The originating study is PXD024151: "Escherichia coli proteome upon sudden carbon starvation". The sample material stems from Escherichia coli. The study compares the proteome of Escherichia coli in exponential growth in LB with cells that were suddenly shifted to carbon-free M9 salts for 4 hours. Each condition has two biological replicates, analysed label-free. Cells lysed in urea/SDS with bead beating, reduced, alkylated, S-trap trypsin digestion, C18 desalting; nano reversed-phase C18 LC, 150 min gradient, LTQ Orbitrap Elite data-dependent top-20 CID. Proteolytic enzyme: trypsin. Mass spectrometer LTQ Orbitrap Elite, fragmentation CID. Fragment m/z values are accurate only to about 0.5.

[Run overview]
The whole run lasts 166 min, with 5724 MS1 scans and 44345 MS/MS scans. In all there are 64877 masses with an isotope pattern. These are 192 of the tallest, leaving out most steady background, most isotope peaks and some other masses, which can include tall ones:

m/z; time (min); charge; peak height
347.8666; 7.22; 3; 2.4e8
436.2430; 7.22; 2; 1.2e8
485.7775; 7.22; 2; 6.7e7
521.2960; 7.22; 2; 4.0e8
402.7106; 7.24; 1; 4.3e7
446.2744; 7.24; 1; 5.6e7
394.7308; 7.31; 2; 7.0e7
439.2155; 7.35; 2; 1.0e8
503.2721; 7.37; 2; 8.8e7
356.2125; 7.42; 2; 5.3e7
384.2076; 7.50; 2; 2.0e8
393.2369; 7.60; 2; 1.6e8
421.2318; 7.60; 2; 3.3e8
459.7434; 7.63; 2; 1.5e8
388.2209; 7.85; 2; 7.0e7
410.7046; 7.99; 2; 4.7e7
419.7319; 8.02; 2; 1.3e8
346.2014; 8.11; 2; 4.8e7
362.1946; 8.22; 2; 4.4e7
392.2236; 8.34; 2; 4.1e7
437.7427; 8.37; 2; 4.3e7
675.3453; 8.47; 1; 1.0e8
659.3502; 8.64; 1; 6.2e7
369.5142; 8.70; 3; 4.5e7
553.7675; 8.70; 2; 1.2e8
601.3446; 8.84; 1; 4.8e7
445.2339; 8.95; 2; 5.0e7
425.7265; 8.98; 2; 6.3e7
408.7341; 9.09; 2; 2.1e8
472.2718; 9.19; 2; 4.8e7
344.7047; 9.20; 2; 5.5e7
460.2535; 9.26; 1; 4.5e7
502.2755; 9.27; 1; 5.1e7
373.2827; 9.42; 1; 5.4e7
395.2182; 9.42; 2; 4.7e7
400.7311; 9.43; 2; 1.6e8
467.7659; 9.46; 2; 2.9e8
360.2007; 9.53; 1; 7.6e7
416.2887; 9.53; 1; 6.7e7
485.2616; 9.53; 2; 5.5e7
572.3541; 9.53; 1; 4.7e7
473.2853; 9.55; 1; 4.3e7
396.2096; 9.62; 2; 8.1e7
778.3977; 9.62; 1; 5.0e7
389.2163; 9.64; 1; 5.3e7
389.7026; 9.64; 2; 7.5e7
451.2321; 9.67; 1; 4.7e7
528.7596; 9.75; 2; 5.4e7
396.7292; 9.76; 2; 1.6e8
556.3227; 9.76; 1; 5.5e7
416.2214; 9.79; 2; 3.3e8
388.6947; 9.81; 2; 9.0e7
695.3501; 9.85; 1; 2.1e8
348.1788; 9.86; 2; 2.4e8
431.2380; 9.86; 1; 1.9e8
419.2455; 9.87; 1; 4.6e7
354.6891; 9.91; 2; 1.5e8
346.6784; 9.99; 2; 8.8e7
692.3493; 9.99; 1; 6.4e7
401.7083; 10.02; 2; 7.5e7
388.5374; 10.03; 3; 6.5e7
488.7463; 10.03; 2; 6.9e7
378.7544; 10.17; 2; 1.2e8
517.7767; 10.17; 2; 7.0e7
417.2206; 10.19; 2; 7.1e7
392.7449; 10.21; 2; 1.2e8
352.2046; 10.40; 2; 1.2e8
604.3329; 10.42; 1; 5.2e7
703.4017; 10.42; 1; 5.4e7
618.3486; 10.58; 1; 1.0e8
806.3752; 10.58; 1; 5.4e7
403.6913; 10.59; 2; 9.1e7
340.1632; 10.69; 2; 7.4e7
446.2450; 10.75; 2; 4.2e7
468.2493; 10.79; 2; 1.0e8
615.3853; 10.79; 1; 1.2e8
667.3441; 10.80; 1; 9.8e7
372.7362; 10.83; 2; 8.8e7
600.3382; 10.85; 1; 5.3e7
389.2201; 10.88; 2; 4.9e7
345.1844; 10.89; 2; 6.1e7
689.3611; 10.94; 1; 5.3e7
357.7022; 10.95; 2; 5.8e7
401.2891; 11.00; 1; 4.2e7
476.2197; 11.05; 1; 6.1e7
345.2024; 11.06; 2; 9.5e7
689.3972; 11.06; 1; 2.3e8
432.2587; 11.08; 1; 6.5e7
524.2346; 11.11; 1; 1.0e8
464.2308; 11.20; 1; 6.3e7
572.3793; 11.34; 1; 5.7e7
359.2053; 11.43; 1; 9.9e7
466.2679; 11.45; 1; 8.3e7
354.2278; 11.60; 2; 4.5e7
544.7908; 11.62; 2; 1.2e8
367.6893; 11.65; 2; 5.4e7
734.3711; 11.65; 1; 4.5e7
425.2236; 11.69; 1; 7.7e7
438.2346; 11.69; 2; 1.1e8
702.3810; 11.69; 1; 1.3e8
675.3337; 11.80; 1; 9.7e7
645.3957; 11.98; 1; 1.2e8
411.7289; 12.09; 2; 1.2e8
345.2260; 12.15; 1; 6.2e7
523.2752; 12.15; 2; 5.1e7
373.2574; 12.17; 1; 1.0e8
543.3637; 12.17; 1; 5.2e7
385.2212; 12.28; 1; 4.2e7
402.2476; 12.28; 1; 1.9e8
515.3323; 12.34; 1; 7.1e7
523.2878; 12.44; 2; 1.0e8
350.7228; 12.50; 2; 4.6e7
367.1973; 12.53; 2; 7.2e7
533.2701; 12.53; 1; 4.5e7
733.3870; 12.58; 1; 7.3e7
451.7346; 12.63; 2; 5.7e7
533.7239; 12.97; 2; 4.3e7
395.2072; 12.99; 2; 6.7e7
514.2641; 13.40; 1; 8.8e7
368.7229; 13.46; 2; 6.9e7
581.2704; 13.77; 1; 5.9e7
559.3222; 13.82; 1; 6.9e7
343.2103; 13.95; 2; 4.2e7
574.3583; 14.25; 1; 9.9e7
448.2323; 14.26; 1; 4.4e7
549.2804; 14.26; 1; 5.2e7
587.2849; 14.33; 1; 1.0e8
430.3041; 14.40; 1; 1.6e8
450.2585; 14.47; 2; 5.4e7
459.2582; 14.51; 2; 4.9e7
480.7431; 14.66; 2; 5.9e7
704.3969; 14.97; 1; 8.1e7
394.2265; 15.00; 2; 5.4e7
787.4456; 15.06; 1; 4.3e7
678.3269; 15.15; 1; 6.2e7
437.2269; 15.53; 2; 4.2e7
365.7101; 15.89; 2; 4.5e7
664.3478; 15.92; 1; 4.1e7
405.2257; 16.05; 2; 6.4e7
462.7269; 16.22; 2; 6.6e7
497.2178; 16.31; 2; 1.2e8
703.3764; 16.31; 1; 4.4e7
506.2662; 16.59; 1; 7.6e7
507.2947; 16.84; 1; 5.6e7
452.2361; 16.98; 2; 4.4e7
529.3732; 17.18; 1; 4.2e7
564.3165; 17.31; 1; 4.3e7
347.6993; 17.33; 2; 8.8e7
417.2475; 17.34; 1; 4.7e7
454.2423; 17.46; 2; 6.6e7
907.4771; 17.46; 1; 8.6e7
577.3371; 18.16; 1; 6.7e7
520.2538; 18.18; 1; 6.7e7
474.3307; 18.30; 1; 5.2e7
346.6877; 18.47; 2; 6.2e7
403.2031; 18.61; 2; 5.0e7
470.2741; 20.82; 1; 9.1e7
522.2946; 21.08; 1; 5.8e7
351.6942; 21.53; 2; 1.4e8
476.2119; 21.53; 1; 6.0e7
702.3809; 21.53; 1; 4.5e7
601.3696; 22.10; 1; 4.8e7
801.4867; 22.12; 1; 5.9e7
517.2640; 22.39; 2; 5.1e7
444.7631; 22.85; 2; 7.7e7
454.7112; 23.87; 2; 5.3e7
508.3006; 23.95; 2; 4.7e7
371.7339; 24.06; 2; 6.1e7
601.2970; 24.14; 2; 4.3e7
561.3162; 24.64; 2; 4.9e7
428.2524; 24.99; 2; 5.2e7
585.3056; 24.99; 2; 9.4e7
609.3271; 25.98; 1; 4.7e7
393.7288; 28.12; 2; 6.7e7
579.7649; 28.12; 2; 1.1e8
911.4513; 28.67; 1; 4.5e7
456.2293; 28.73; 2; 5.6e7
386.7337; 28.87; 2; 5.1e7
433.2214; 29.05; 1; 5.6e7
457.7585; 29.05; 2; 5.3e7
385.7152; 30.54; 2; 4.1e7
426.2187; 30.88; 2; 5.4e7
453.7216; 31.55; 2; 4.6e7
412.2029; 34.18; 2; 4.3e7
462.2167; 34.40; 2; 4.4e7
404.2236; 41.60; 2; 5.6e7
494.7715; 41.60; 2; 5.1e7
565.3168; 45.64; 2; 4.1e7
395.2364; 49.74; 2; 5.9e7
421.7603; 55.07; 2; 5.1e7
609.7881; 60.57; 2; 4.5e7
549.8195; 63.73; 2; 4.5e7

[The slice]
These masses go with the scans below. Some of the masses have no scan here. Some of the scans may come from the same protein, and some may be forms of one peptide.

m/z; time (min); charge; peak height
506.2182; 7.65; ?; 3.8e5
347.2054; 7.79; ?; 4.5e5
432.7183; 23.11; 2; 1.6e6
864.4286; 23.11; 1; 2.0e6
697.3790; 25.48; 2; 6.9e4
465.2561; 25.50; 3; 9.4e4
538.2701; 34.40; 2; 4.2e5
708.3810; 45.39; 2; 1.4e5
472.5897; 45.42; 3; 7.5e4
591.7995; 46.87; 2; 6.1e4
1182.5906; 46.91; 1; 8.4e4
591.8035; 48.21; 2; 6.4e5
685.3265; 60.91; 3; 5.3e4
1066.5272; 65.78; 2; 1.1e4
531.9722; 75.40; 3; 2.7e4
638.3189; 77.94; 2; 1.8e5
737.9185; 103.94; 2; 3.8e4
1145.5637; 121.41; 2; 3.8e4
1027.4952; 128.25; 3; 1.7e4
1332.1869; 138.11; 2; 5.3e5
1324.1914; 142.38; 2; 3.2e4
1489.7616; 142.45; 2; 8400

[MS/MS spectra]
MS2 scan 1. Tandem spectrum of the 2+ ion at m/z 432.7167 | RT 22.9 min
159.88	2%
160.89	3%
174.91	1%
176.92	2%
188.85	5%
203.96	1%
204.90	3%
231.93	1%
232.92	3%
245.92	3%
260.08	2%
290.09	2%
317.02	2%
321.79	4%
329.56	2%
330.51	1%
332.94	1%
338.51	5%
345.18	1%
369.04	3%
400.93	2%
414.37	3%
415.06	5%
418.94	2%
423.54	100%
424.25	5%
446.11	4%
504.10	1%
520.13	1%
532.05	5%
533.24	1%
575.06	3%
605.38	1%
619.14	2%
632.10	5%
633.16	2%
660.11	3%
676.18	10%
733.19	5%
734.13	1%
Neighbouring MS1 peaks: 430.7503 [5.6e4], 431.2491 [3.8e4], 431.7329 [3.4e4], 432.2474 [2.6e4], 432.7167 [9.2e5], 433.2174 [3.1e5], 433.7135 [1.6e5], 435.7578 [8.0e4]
Plausible peptides:
  GMTETVAR (confidence 99%)
Peak annotations: 160.89 a2; 188.85 b2; 245.92 y2; 338.51 y6^2; 423.54 prec-18^2; 446.11 y4; 575.06 y5; 676.18 y6

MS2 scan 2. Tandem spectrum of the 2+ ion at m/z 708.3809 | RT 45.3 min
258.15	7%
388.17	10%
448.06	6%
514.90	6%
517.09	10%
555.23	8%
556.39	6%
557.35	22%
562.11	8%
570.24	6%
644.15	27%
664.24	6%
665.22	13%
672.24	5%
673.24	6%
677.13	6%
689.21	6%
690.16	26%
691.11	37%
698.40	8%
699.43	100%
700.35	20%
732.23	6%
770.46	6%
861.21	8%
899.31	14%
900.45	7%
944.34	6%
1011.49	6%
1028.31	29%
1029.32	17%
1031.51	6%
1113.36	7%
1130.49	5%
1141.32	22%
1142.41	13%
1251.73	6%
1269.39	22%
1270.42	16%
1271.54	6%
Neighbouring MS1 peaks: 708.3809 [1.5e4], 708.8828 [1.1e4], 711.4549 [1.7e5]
Plausible peptides:
  ERVGLTNEELQK (confidence 99%)
Peak annotations: 388.17 y3; 517.09 y4; 555.23 b5; 644.15 y11^2; 699.43 prec-18^2; 770.46 b7; 861.21 y7; 899.31 b8; 900.45 b8 iso1; 1011.49 b9-17; 1028.31 b9; 1029.32 b9 iso1; 1031.51 y9; 1130.49 y10; 1141.32 b10; 1142.41 b10 iso1; 1269.39 b11; 1270.42 b11 iso1

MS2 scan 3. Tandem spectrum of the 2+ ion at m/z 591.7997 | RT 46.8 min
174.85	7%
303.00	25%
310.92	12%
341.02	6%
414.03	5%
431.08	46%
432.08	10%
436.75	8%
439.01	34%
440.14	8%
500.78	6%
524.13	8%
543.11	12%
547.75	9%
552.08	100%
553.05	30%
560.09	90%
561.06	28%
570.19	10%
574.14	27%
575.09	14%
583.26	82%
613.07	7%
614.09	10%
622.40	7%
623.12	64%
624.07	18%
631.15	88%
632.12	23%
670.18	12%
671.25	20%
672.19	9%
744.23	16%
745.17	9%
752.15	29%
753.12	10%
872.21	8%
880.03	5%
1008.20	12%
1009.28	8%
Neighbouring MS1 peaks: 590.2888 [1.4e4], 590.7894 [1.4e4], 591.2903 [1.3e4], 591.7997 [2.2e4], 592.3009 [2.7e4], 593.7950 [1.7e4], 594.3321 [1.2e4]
Plausible peptides:
  (-17.03)-QAQQLAEQQR (confidence 99%)
Peak annotations: 174.85 y1; 303.00 y2; 310.92 b3; 414.03 y3-17; 431.08 y3; 432.08 y3 iso1; 436.75 y7^2; 439.01 b4; 440.14 b4 iso1; 500.78 y8^2; 524.13 a5; 543.11 y4-17; 552.08 b5; 553.05 b5 iso1; 560.09 y4; 561.06 y4 iso1; 613.07 y5-18; 614.09 y5-17; 623.12 b6; 624.07 b6 iso1; 631.15 y5; 632.12 y5 iso1; 744.23 y6; 745.17 y6 iso1; 752.15 b7; 753.12 b7 iso1; 872.21 y7; 1008.20 b9; 1009.28 b9 iso1

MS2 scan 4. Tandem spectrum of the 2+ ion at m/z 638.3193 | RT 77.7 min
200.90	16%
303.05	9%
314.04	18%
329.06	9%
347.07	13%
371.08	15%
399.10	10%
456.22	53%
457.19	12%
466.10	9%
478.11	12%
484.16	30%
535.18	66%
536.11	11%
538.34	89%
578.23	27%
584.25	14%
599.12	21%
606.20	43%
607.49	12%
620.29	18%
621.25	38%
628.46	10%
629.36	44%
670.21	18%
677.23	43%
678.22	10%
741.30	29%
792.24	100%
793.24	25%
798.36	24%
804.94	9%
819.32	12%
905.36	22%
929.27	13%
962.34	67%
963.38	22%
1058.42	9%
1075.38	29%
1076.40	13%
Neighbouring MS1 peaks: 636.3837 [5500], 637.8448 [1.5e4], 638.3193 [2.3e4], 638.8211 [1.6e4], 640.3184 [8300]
Plausible peptides:
  AELGLDAAGMEAK (confidence 99%)
Peak annotations: 200.90 b2; 314.04 b3; 329.06 y3-18; 347.07 y3; 371.08 b4; 456.22 a5; 466.10 b5-18; 478.11 y4; 484.16 b5; 535.18 y5; 536.11 y5 iso1; 538.34 y11^2; 599.12 b6; 606.20 y6; 629.36 prec-18^2; 670.21 b7; 677.23 y7; 678.22 y7 iso1; 741.30 b8; 792.24 y8; 793.24 y8 iso1; 798.36 b9; 905.36 y9; 929.27 b10; 962.34 y10; 963.38 y10 iso1; 1058.42 b11; 1075.38 y11; 1076.40 y11 iso1

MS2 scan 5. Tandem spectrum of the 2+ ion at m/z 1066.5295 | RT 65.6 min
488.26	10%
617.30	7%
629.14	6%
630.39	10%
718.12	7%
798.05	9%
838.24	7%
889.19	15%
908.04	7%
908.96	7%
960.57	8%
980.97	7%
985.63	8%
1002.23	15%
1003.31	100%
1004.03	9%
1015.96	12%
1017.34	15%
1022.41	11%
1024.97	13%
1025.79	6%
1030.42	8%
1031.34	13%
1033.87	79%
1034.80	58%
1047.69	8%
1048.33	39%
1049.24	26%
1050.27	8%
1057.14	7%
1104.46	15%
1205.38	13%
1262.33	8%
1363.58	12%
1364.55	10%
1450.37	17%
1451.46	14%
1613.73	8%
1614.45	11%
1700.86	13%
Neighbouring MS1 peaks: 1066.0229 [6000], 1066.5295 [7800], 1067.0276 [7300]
Plausible peptides:
  VAM(+15.99)LSYSTGTSGAGSDVEKVR with an M+1 precursor (confidence 99%)
Peak annotations: 630.39 y5; 889.19 y8; 960.57 y9; 980.97 y19^2; 1017.34 y10; 1057.14 prec-18^2; 1104.46 y11; 1205.38 y12; 1262.33 y13; 1363.58 y14; 1364.55 y14 iso1; 1450.37 y15; 1451.46 y15 iso1; 1613.73 y16; 1700.86 y17

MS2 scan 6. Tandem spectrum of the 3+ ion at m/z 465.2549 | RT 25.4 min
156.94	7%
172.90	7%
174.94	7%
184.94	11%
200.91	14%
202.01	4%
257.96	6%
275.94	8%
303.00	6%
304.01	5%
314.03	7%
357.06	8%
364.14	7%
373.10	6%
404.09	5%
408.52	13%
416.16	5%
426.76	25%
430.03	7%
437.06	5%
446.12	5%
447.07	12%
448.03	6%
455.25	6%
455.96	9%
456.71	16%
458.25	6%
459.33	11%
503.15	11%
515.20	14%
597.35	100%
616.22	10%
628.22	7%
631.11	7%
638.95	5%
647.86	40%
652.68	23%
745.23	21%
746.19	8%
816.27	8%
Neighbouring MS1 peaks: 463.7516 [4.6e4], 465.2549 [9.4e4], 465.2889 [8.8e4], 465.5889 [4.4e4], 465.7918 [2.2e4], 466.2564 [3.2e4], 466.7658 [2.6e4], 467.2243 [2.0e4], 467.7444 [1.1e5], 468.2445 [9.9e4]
Plausible peptides:
  VTGNGLPPKPEER (confidence 99%)
Peak annotations: 174.94 y1; 200.91 b2; 257.96 b3; 416.16 y3-17; 426.76 y7^2; 459.33 prec-18^3; 597.35 y11^2; 647.86 y12^2

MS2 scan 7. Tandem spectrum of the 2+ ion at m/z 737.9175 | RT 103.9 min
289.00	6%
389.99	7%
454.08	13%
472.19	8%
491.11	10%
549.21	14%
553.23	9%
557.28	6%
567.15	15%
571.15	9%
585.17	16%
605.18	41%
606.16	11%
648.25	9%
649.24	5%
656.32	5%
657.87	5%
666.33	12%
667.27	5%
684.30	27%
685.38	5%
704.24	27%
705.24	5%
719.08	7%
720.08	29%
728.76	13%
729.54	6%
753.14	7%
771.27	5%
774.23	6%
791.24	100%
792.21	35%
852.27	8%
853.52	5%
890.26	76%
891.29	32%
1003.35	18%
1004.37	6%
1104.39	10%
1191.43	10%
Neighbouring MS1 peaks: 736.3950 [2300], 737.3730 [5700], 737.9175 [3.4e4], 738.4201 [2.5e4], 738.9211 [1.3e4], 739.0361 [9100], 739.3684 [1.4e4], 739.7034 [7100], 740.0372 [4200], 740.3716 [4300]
Plausible peptides:
  IGLSTLVSVNTTNR (confidence 99%)
Peak annotations: 289.00 y2; 389.99 y3; 454.08 b5-18; 472.19 b5; 491.11 y4; 553.23 y10^2; 557.28 a6; 567.15 b6-18; 585.17 b6; 605.18 y5; 606.16 y5 iso1; 656.32 a7; 666.33 b7-18; 684.30 b7; 685.38 b7 iso1; 704.24 y6; 705.24 y6 iso1; 728.76 prec-18^2; 771.27 b8; 774.23 y7-17; 791.24 y7; 792.21 y7 iso1; 852.27 b9-18; 890.26 y8; 891.29 y8 iso1; 1003.35 y9; 1004.37 y9 iso1; 1104.39 y10; 1191.43 y11

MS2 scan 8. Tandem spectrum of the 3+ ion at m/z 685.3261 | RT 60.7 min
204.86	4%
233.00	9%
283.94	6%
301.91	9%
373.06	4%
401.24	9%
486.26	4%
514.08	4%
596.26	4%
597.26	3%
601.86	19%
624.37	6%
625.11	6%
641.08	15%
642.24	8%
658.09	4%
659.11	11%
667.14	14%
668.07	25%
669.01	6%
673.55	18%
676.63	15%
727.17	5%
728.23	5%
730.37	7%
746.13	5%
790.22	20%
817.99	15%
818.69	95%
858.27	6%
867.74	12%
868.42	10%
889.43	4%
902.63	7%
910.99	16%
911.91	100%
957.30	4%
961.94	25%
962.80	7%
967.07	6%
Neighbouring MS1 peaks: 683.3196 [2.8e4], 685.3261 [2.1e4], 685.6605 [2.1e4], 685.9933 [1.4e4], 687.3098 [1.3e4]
Plausible peptides:
  MTSVGSQDTTGPMTRDELK (confidence 90%)
Peak annotations: 233.00 b2; 401.24 b4-18; 486.26 y4-18; 625.11 y11^2; 673.55 y12-18^2; 790.22 y14^2; 818.69 y15^2; 867.74 y16^2; 911.91 y17^2; 961.94 y18^2

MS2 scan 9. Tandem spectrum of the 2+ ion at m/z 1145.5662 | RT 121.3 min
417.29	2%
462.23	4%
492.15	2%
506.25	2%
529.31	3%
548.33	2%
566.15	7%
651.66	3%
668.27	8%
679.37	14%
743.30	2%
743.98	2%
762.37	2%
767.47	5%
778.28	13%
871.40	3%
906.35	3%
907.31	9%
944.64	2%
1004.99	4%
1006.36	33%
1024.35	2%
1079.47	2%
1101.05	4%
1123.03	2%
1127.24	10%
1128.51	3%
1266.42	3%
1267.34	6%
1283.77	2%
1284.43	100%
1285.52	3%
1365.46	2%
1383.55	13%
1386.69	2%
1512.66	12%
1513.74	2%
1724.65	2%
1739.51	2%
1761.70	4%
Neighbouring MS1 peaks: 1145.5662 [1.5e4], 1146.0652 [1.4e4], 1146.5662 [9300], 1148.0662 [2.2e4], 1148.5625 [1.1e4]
Plausible peptides:
  (-17.03)-QQPTQLVEVPWNEQTPEQR (confidence 90%)
Peak annotations: 529.31 y4; 566.15 b5; 679.37 b6; 778.28 b7; 907.31 b8; 1006.36 b9; 1266.42 y10-18; 1284.43 y10; 1285.52 y10 iso1; 1365.46 y11-18; 1383.55 y11; 1386.69 b12-17; 1512.66 y12; 1513.74 y12 iso1; 1724.65 y14; 1761.70 b15

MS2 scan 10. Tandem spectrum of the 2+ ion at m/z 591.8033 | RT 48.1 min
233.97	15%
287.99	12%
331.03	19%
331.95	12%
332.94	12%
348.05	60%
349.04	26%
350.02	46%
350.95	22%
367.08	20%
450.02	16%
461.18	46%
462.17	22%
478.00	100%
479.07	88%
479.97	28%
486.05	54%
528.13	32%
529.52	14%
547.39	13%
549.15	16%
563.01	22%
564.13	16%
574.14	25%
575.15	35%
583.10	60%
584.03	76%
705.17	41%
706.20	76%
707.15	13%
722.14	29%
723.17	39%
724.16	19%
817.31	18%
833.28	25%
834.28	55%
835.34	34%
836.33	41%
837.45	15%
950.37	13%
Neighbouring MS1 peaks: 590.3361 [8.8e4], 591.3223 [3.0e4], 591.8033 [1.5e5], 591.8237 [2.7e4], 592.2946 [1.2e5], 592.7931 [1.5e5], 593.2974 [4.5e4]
Plausible peptides:
  (-17.03)-QTHQLMINSK (confidence 99%)
Peak annotations: 233.97 y2; 331.03 y3-17; 348.05 y3; 350.02 b3; 450.02 a4; 461.18 y4; 478.00 b4; 574.14 b5-17 or y5-18; 583.10 prec-18^2; 705.17 y6; 722.14 b6; 817.31 b7-18; 833.28 y7

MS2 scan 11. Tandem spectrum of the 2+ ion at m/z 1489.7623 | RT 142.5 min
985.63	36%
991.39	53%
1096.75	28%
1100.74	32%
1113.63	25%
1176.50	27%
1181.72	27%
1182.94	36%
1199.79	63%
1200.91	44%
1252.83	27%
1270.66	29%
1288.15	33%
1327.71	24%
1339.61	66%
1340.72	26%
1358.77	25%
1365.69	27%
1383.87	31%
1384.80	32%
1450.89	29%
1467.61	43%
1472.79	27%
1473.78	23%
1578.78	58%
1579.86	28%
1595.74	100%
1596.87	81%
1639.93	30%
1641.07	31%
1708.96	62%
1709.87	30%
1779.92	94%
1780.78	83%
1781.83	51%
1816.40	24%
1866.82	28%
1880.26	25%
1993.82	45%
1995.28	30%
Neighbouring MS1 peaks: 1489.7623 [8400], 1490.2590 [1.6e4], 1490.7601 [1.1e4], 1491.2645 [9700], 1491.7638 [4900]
Plausible peptides:
  DAVTSAQAQLDVAIQQYNANQAM(+15.99)ILGTK (confidence 90%)
Peak annotations: 985.63 b10; 991.39 y9; 1100.74 b11; 1176.50 y11; 1181.72 b12-18; 1199.79 b12; 1200.91 b12 iso1; 1252.83 b13-18; 1270.66 b13; 1339.61 y12; 1340.72 y12 iso1; 1365.69 b14-18; 1383.87 b14; 1384.80 b14 iso1; 1467.61 y13; 1595.74 y14; 1596.87 y14 iso1; 1639.93 b16; 1641.07 b16 iso1; 1708.96 y15; 1709.87 y15 iso1; 1779.92 y16; 1780.78 y16 iso1; 1993.82 y18

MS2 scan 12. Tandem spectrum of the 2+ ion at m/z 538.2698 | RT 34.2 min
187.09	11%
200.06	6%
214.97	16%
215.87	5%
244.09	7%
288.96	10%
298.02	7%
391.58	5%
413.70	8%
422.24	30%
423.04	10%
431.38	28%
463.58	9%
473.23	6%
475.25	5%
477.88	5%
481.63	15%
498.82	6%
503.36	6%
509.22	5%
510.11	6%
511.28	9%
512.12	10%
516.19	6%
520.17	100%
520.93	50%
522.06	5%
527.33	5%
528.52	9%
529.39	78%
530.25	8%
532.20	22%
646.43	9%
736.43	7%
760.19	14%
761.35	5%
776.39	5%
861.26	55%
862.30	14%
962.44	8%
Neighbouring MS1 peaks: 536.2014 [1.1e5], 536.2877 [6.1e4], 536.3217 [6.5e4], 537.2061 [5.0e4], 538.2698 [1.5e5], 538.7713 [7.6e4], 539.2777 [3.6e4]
Plausible peptides:
  ITTNNGWNR (confidence 99%)
Peak annotations: 187.09 a2; 214.97 b2; 288.96 y2; 298.02 b3-18; 422.24 y7-18^2; 431.38 y7^2; 475.25 y3; 481.63 y8^2; 516.19 a5; 529.39 prec-18^2; 532.20 y4; 646.43 y5; 760.19 y6; 761.35 y6 iso1; 861.26 y7; 862.30 y7 iso1; 962.44 y8

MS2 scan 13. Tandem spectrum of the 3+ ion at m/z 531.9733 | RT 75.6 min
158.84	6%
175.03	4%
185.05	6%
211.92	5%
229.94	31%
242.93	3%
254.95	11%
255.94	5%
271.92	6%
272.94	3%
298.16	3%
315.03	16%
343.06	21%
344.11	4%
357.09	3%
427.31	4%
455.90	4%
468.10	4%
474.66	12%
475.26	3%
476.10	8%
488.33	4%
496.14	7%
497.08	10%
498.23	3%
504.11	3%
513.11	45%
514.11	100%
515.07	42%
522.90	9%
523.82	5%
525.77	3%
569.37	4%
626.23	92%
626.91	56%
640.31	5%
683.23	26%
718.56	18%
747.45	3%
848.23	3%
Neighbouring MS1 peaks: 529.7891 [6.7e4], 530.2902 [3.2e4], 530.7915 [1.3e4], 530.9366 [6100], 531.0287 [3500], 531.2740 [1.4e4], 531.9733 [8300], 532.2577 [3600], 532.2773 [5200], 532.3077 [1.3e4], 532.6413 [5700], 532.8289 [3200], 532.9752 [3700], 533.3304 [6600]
Plausible peptides:
  TGALPEDGVIARPLGK (confidence 90%)
Peak annotations: 211.92 b3-18; 229.94 b3; 315.03 a4; 343.06 b4; 427.31 y8^2; 513.11 y10^2 or b11^2; 626.23 y12^2; 683.23 y13^2; 718.56 y14^2

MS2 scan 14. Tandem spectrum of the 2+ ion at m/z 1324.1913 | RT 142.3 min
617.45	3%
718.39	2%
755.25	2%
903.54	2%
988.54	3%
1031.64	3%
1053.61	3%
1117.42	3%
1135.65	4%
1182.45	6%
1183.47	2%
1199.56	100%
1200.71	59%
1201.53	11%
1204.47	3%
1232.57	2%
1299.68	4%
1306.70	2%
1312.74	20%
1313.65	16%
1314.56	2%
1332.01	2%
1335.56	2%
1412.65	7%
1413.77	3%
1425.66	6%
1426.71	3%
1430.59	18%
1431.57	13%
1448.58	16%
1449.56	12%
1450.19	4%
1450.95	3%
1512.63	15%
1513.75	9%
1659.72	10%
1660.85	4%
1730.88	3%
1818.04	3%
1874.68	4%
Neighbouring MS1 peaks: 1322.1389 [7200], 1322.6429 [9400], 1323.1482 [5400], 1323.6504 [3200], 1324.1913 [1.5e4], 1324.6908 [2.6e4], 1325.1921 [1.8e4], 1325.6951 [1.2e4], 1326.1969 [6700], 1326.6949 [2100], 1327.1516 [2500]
Plausible peptides:
  VVGLDMGTGSAFSLLPAQNATGNWIK (confidence 90%)
Peak annotations: 617.45 y5; 718.39 y6; 755.25 b8-18; 903.54 y8; 1031.64 y9; 1117.42 b12-18; 1135.65 b12; 1182.45 y11-17; 1183.47 y11-17 iso1; 1199.56 y11; 1200.71 y11 iso1; 1204.47 b13-18; 1312.74 y12; 1313.65 y12 iso1; 1335.56 b14; 1425.66 y13; 1426.71 y13 iso1; 1430.59 b15-18; 1431.57 b15-18 iso1; 1448.58 b15; 1449.56 b15 iso1; 1512.63 y14; 1513.75 y14 iso1; 1659.72 y15; 1660.85 y15 iso1; 1730.88 y16; 1818.04 y17

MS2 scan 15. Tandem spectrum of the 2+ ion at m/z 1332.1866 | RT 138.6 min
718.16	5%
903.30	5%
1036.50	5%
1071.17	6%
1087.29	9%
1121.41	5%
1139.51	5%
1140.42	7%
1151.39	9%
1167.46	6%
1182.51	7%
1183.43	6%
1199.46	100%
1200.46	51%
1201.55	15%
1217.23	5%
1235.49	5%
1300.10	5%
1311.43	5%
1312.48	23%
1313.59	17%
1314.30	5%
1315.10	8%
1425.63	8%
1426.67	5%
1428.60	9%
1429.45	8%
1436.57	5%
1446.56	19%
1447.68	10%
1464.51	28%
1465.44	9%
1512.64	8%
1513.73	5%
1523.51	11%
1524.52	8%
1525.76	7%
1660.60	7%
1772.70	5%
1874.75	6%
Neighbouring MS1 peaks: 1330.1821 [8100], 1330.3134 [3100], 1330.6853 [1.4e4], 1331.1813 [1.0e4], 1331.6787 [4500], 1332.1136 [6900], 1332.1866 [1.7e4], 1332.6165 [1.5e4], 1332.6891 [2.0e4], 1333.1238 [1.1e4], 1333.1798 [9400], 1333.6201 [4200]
Relative to scan 14, the neutral mass is about 15.99 Da heavier. Recurring here: scan 14's y6, y8, y11, y12, y13 and y14. Moved by the same mass: that scan's b12 to 1151.39, b15 to 1464.51.
Plausible peptides:
  VVGLDM(+15.99)GTGSAFSLLPAQNATGNWIK (confidence 90%)
Peak annotations: 718.16 y6; 903.30 y8; 1151.39 b12; 1182.51 y11-17; 1183.43 y11-17 iso1; 1199.46 y11; 1200.46 y11 iso1; 1312.48 y12; 1313.59 y12 iso1; 1425.63 y13; 1426.67 y13 iso1; 1436.57 a15; 1446.56 b15-18; 1447.68 b15-18 iso1; 1464.51 b15; 1465.44 b15 iso1; 1512.64 y14; 1513.73 y14 iso1

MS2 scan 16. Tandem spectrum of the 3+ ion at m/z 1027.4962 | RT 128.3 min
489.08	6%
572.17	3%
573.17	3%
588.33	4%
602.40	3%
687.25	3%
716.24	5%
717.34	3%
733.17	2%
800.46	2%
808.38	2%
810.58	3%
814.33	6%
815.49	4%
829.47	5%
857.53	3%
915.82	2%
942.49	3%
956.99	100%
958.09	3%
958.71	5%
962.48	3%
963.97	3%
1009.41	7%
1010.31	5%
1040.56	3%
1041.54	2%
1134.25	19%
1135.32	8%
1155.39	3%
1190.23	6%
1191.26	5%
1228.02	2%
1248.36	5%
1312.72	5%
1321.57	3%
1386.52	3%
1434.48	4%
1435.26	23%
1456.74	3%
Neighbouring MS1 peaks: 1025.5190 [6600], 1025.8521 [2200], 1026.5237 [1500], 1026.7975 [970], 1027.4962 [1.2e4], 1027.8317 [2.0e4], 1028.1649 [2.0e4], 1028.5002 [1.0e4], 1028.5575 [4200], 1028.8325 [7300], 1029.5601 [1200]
Plausible peptides:
  LVPFEDLPDEEVGSRELDDDTLASYQK (confidence 90%)
Peak annotations: 810.58 y7; 814.33 b7; 815.49 b7 iso1; 956.99 y25^3; 1040.56 y9; 1134.25 y20^2; 1248.36 y22^2; 1312.72 y23^2

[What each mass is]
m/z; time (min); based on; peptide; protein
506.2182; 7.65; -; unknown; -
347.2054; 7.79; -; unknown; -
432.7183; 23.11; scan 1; GMTETVAR; pta
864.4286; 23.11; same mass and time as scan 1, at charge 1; GMTETVAR; pta
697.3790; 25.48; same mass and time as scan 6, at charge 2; VTGNGLPPKPEER; ftsN
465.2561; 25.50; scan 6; VTGNGLPPKPEER; ftsN
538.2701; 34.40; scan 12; ITTNNGWNR; ftsN
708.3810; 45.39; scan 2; ERVGLTNEELQK; trmJ
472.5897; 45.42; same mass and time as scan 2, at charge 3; ERVGLTNEELQK; trmJ
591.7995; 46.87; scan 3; (-17.03)-QAQQLAEQQR; ftsN
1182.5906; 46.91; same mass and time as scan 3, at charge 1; (-17.03)-QAQQLAEQQR; ftsN
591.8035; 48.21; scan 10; (-17.03)-QTHQLMINSK; emrA
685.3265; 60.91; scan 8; MTSVGSQDTTGPMTRDELK; acnB
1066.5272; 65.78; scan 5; VAM(+15.99)LSYSTGTSGAGSDVEKVR with an M+1 precursor; pta
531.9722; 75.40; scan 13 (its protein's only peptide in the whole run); TGALPEDGVIARPLGK; yhjC (rests on one peptide)
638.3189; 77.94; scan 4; AELGLDAAGMEAK; dxs
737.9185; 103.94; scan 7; IGLSTLVSVNTTNR; emrA
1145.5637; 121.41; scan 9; (-17.03)-QQPTQLVEVPWNEQTPEQR; ftsN
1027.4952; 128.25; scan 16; LVPFEDLPDEEVGSRELDDDTLASYQK; gltB
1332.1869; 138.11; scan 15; VVGLDM(+15.99)GTGSAFSLLPAQNATGNWIK; emrA
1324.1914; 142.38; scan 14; VVGLDMGTGSAFSLLPAQNATGNWIK; emrA
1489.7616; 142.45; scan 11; DAVTSAQAQLDVAIQQYNANQAM(+15.99)ILGTK; emrA

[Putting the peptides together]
- Scans 1 and 5: 2 peptides of Phosphate acetyltransferase (pta, P0A9M8). These scans cover residues 480-487 and 586-606 of its 714 residues.
- Scans 3, 6, 9 and 12: 4 peptides of Cell division protein FtsN (ftsN, P29131). These scans cover residues 70-82, 131-149, 158-167 and 277-285 of its 319 residues.
- Scans 7, 10, 11, 14 and 15: 4 peptides of Multidrug export protein EmrA (emrA, P27303). These scans cover residues 114-123, 165-192, 289-314 and 337-350 of its 390 residues.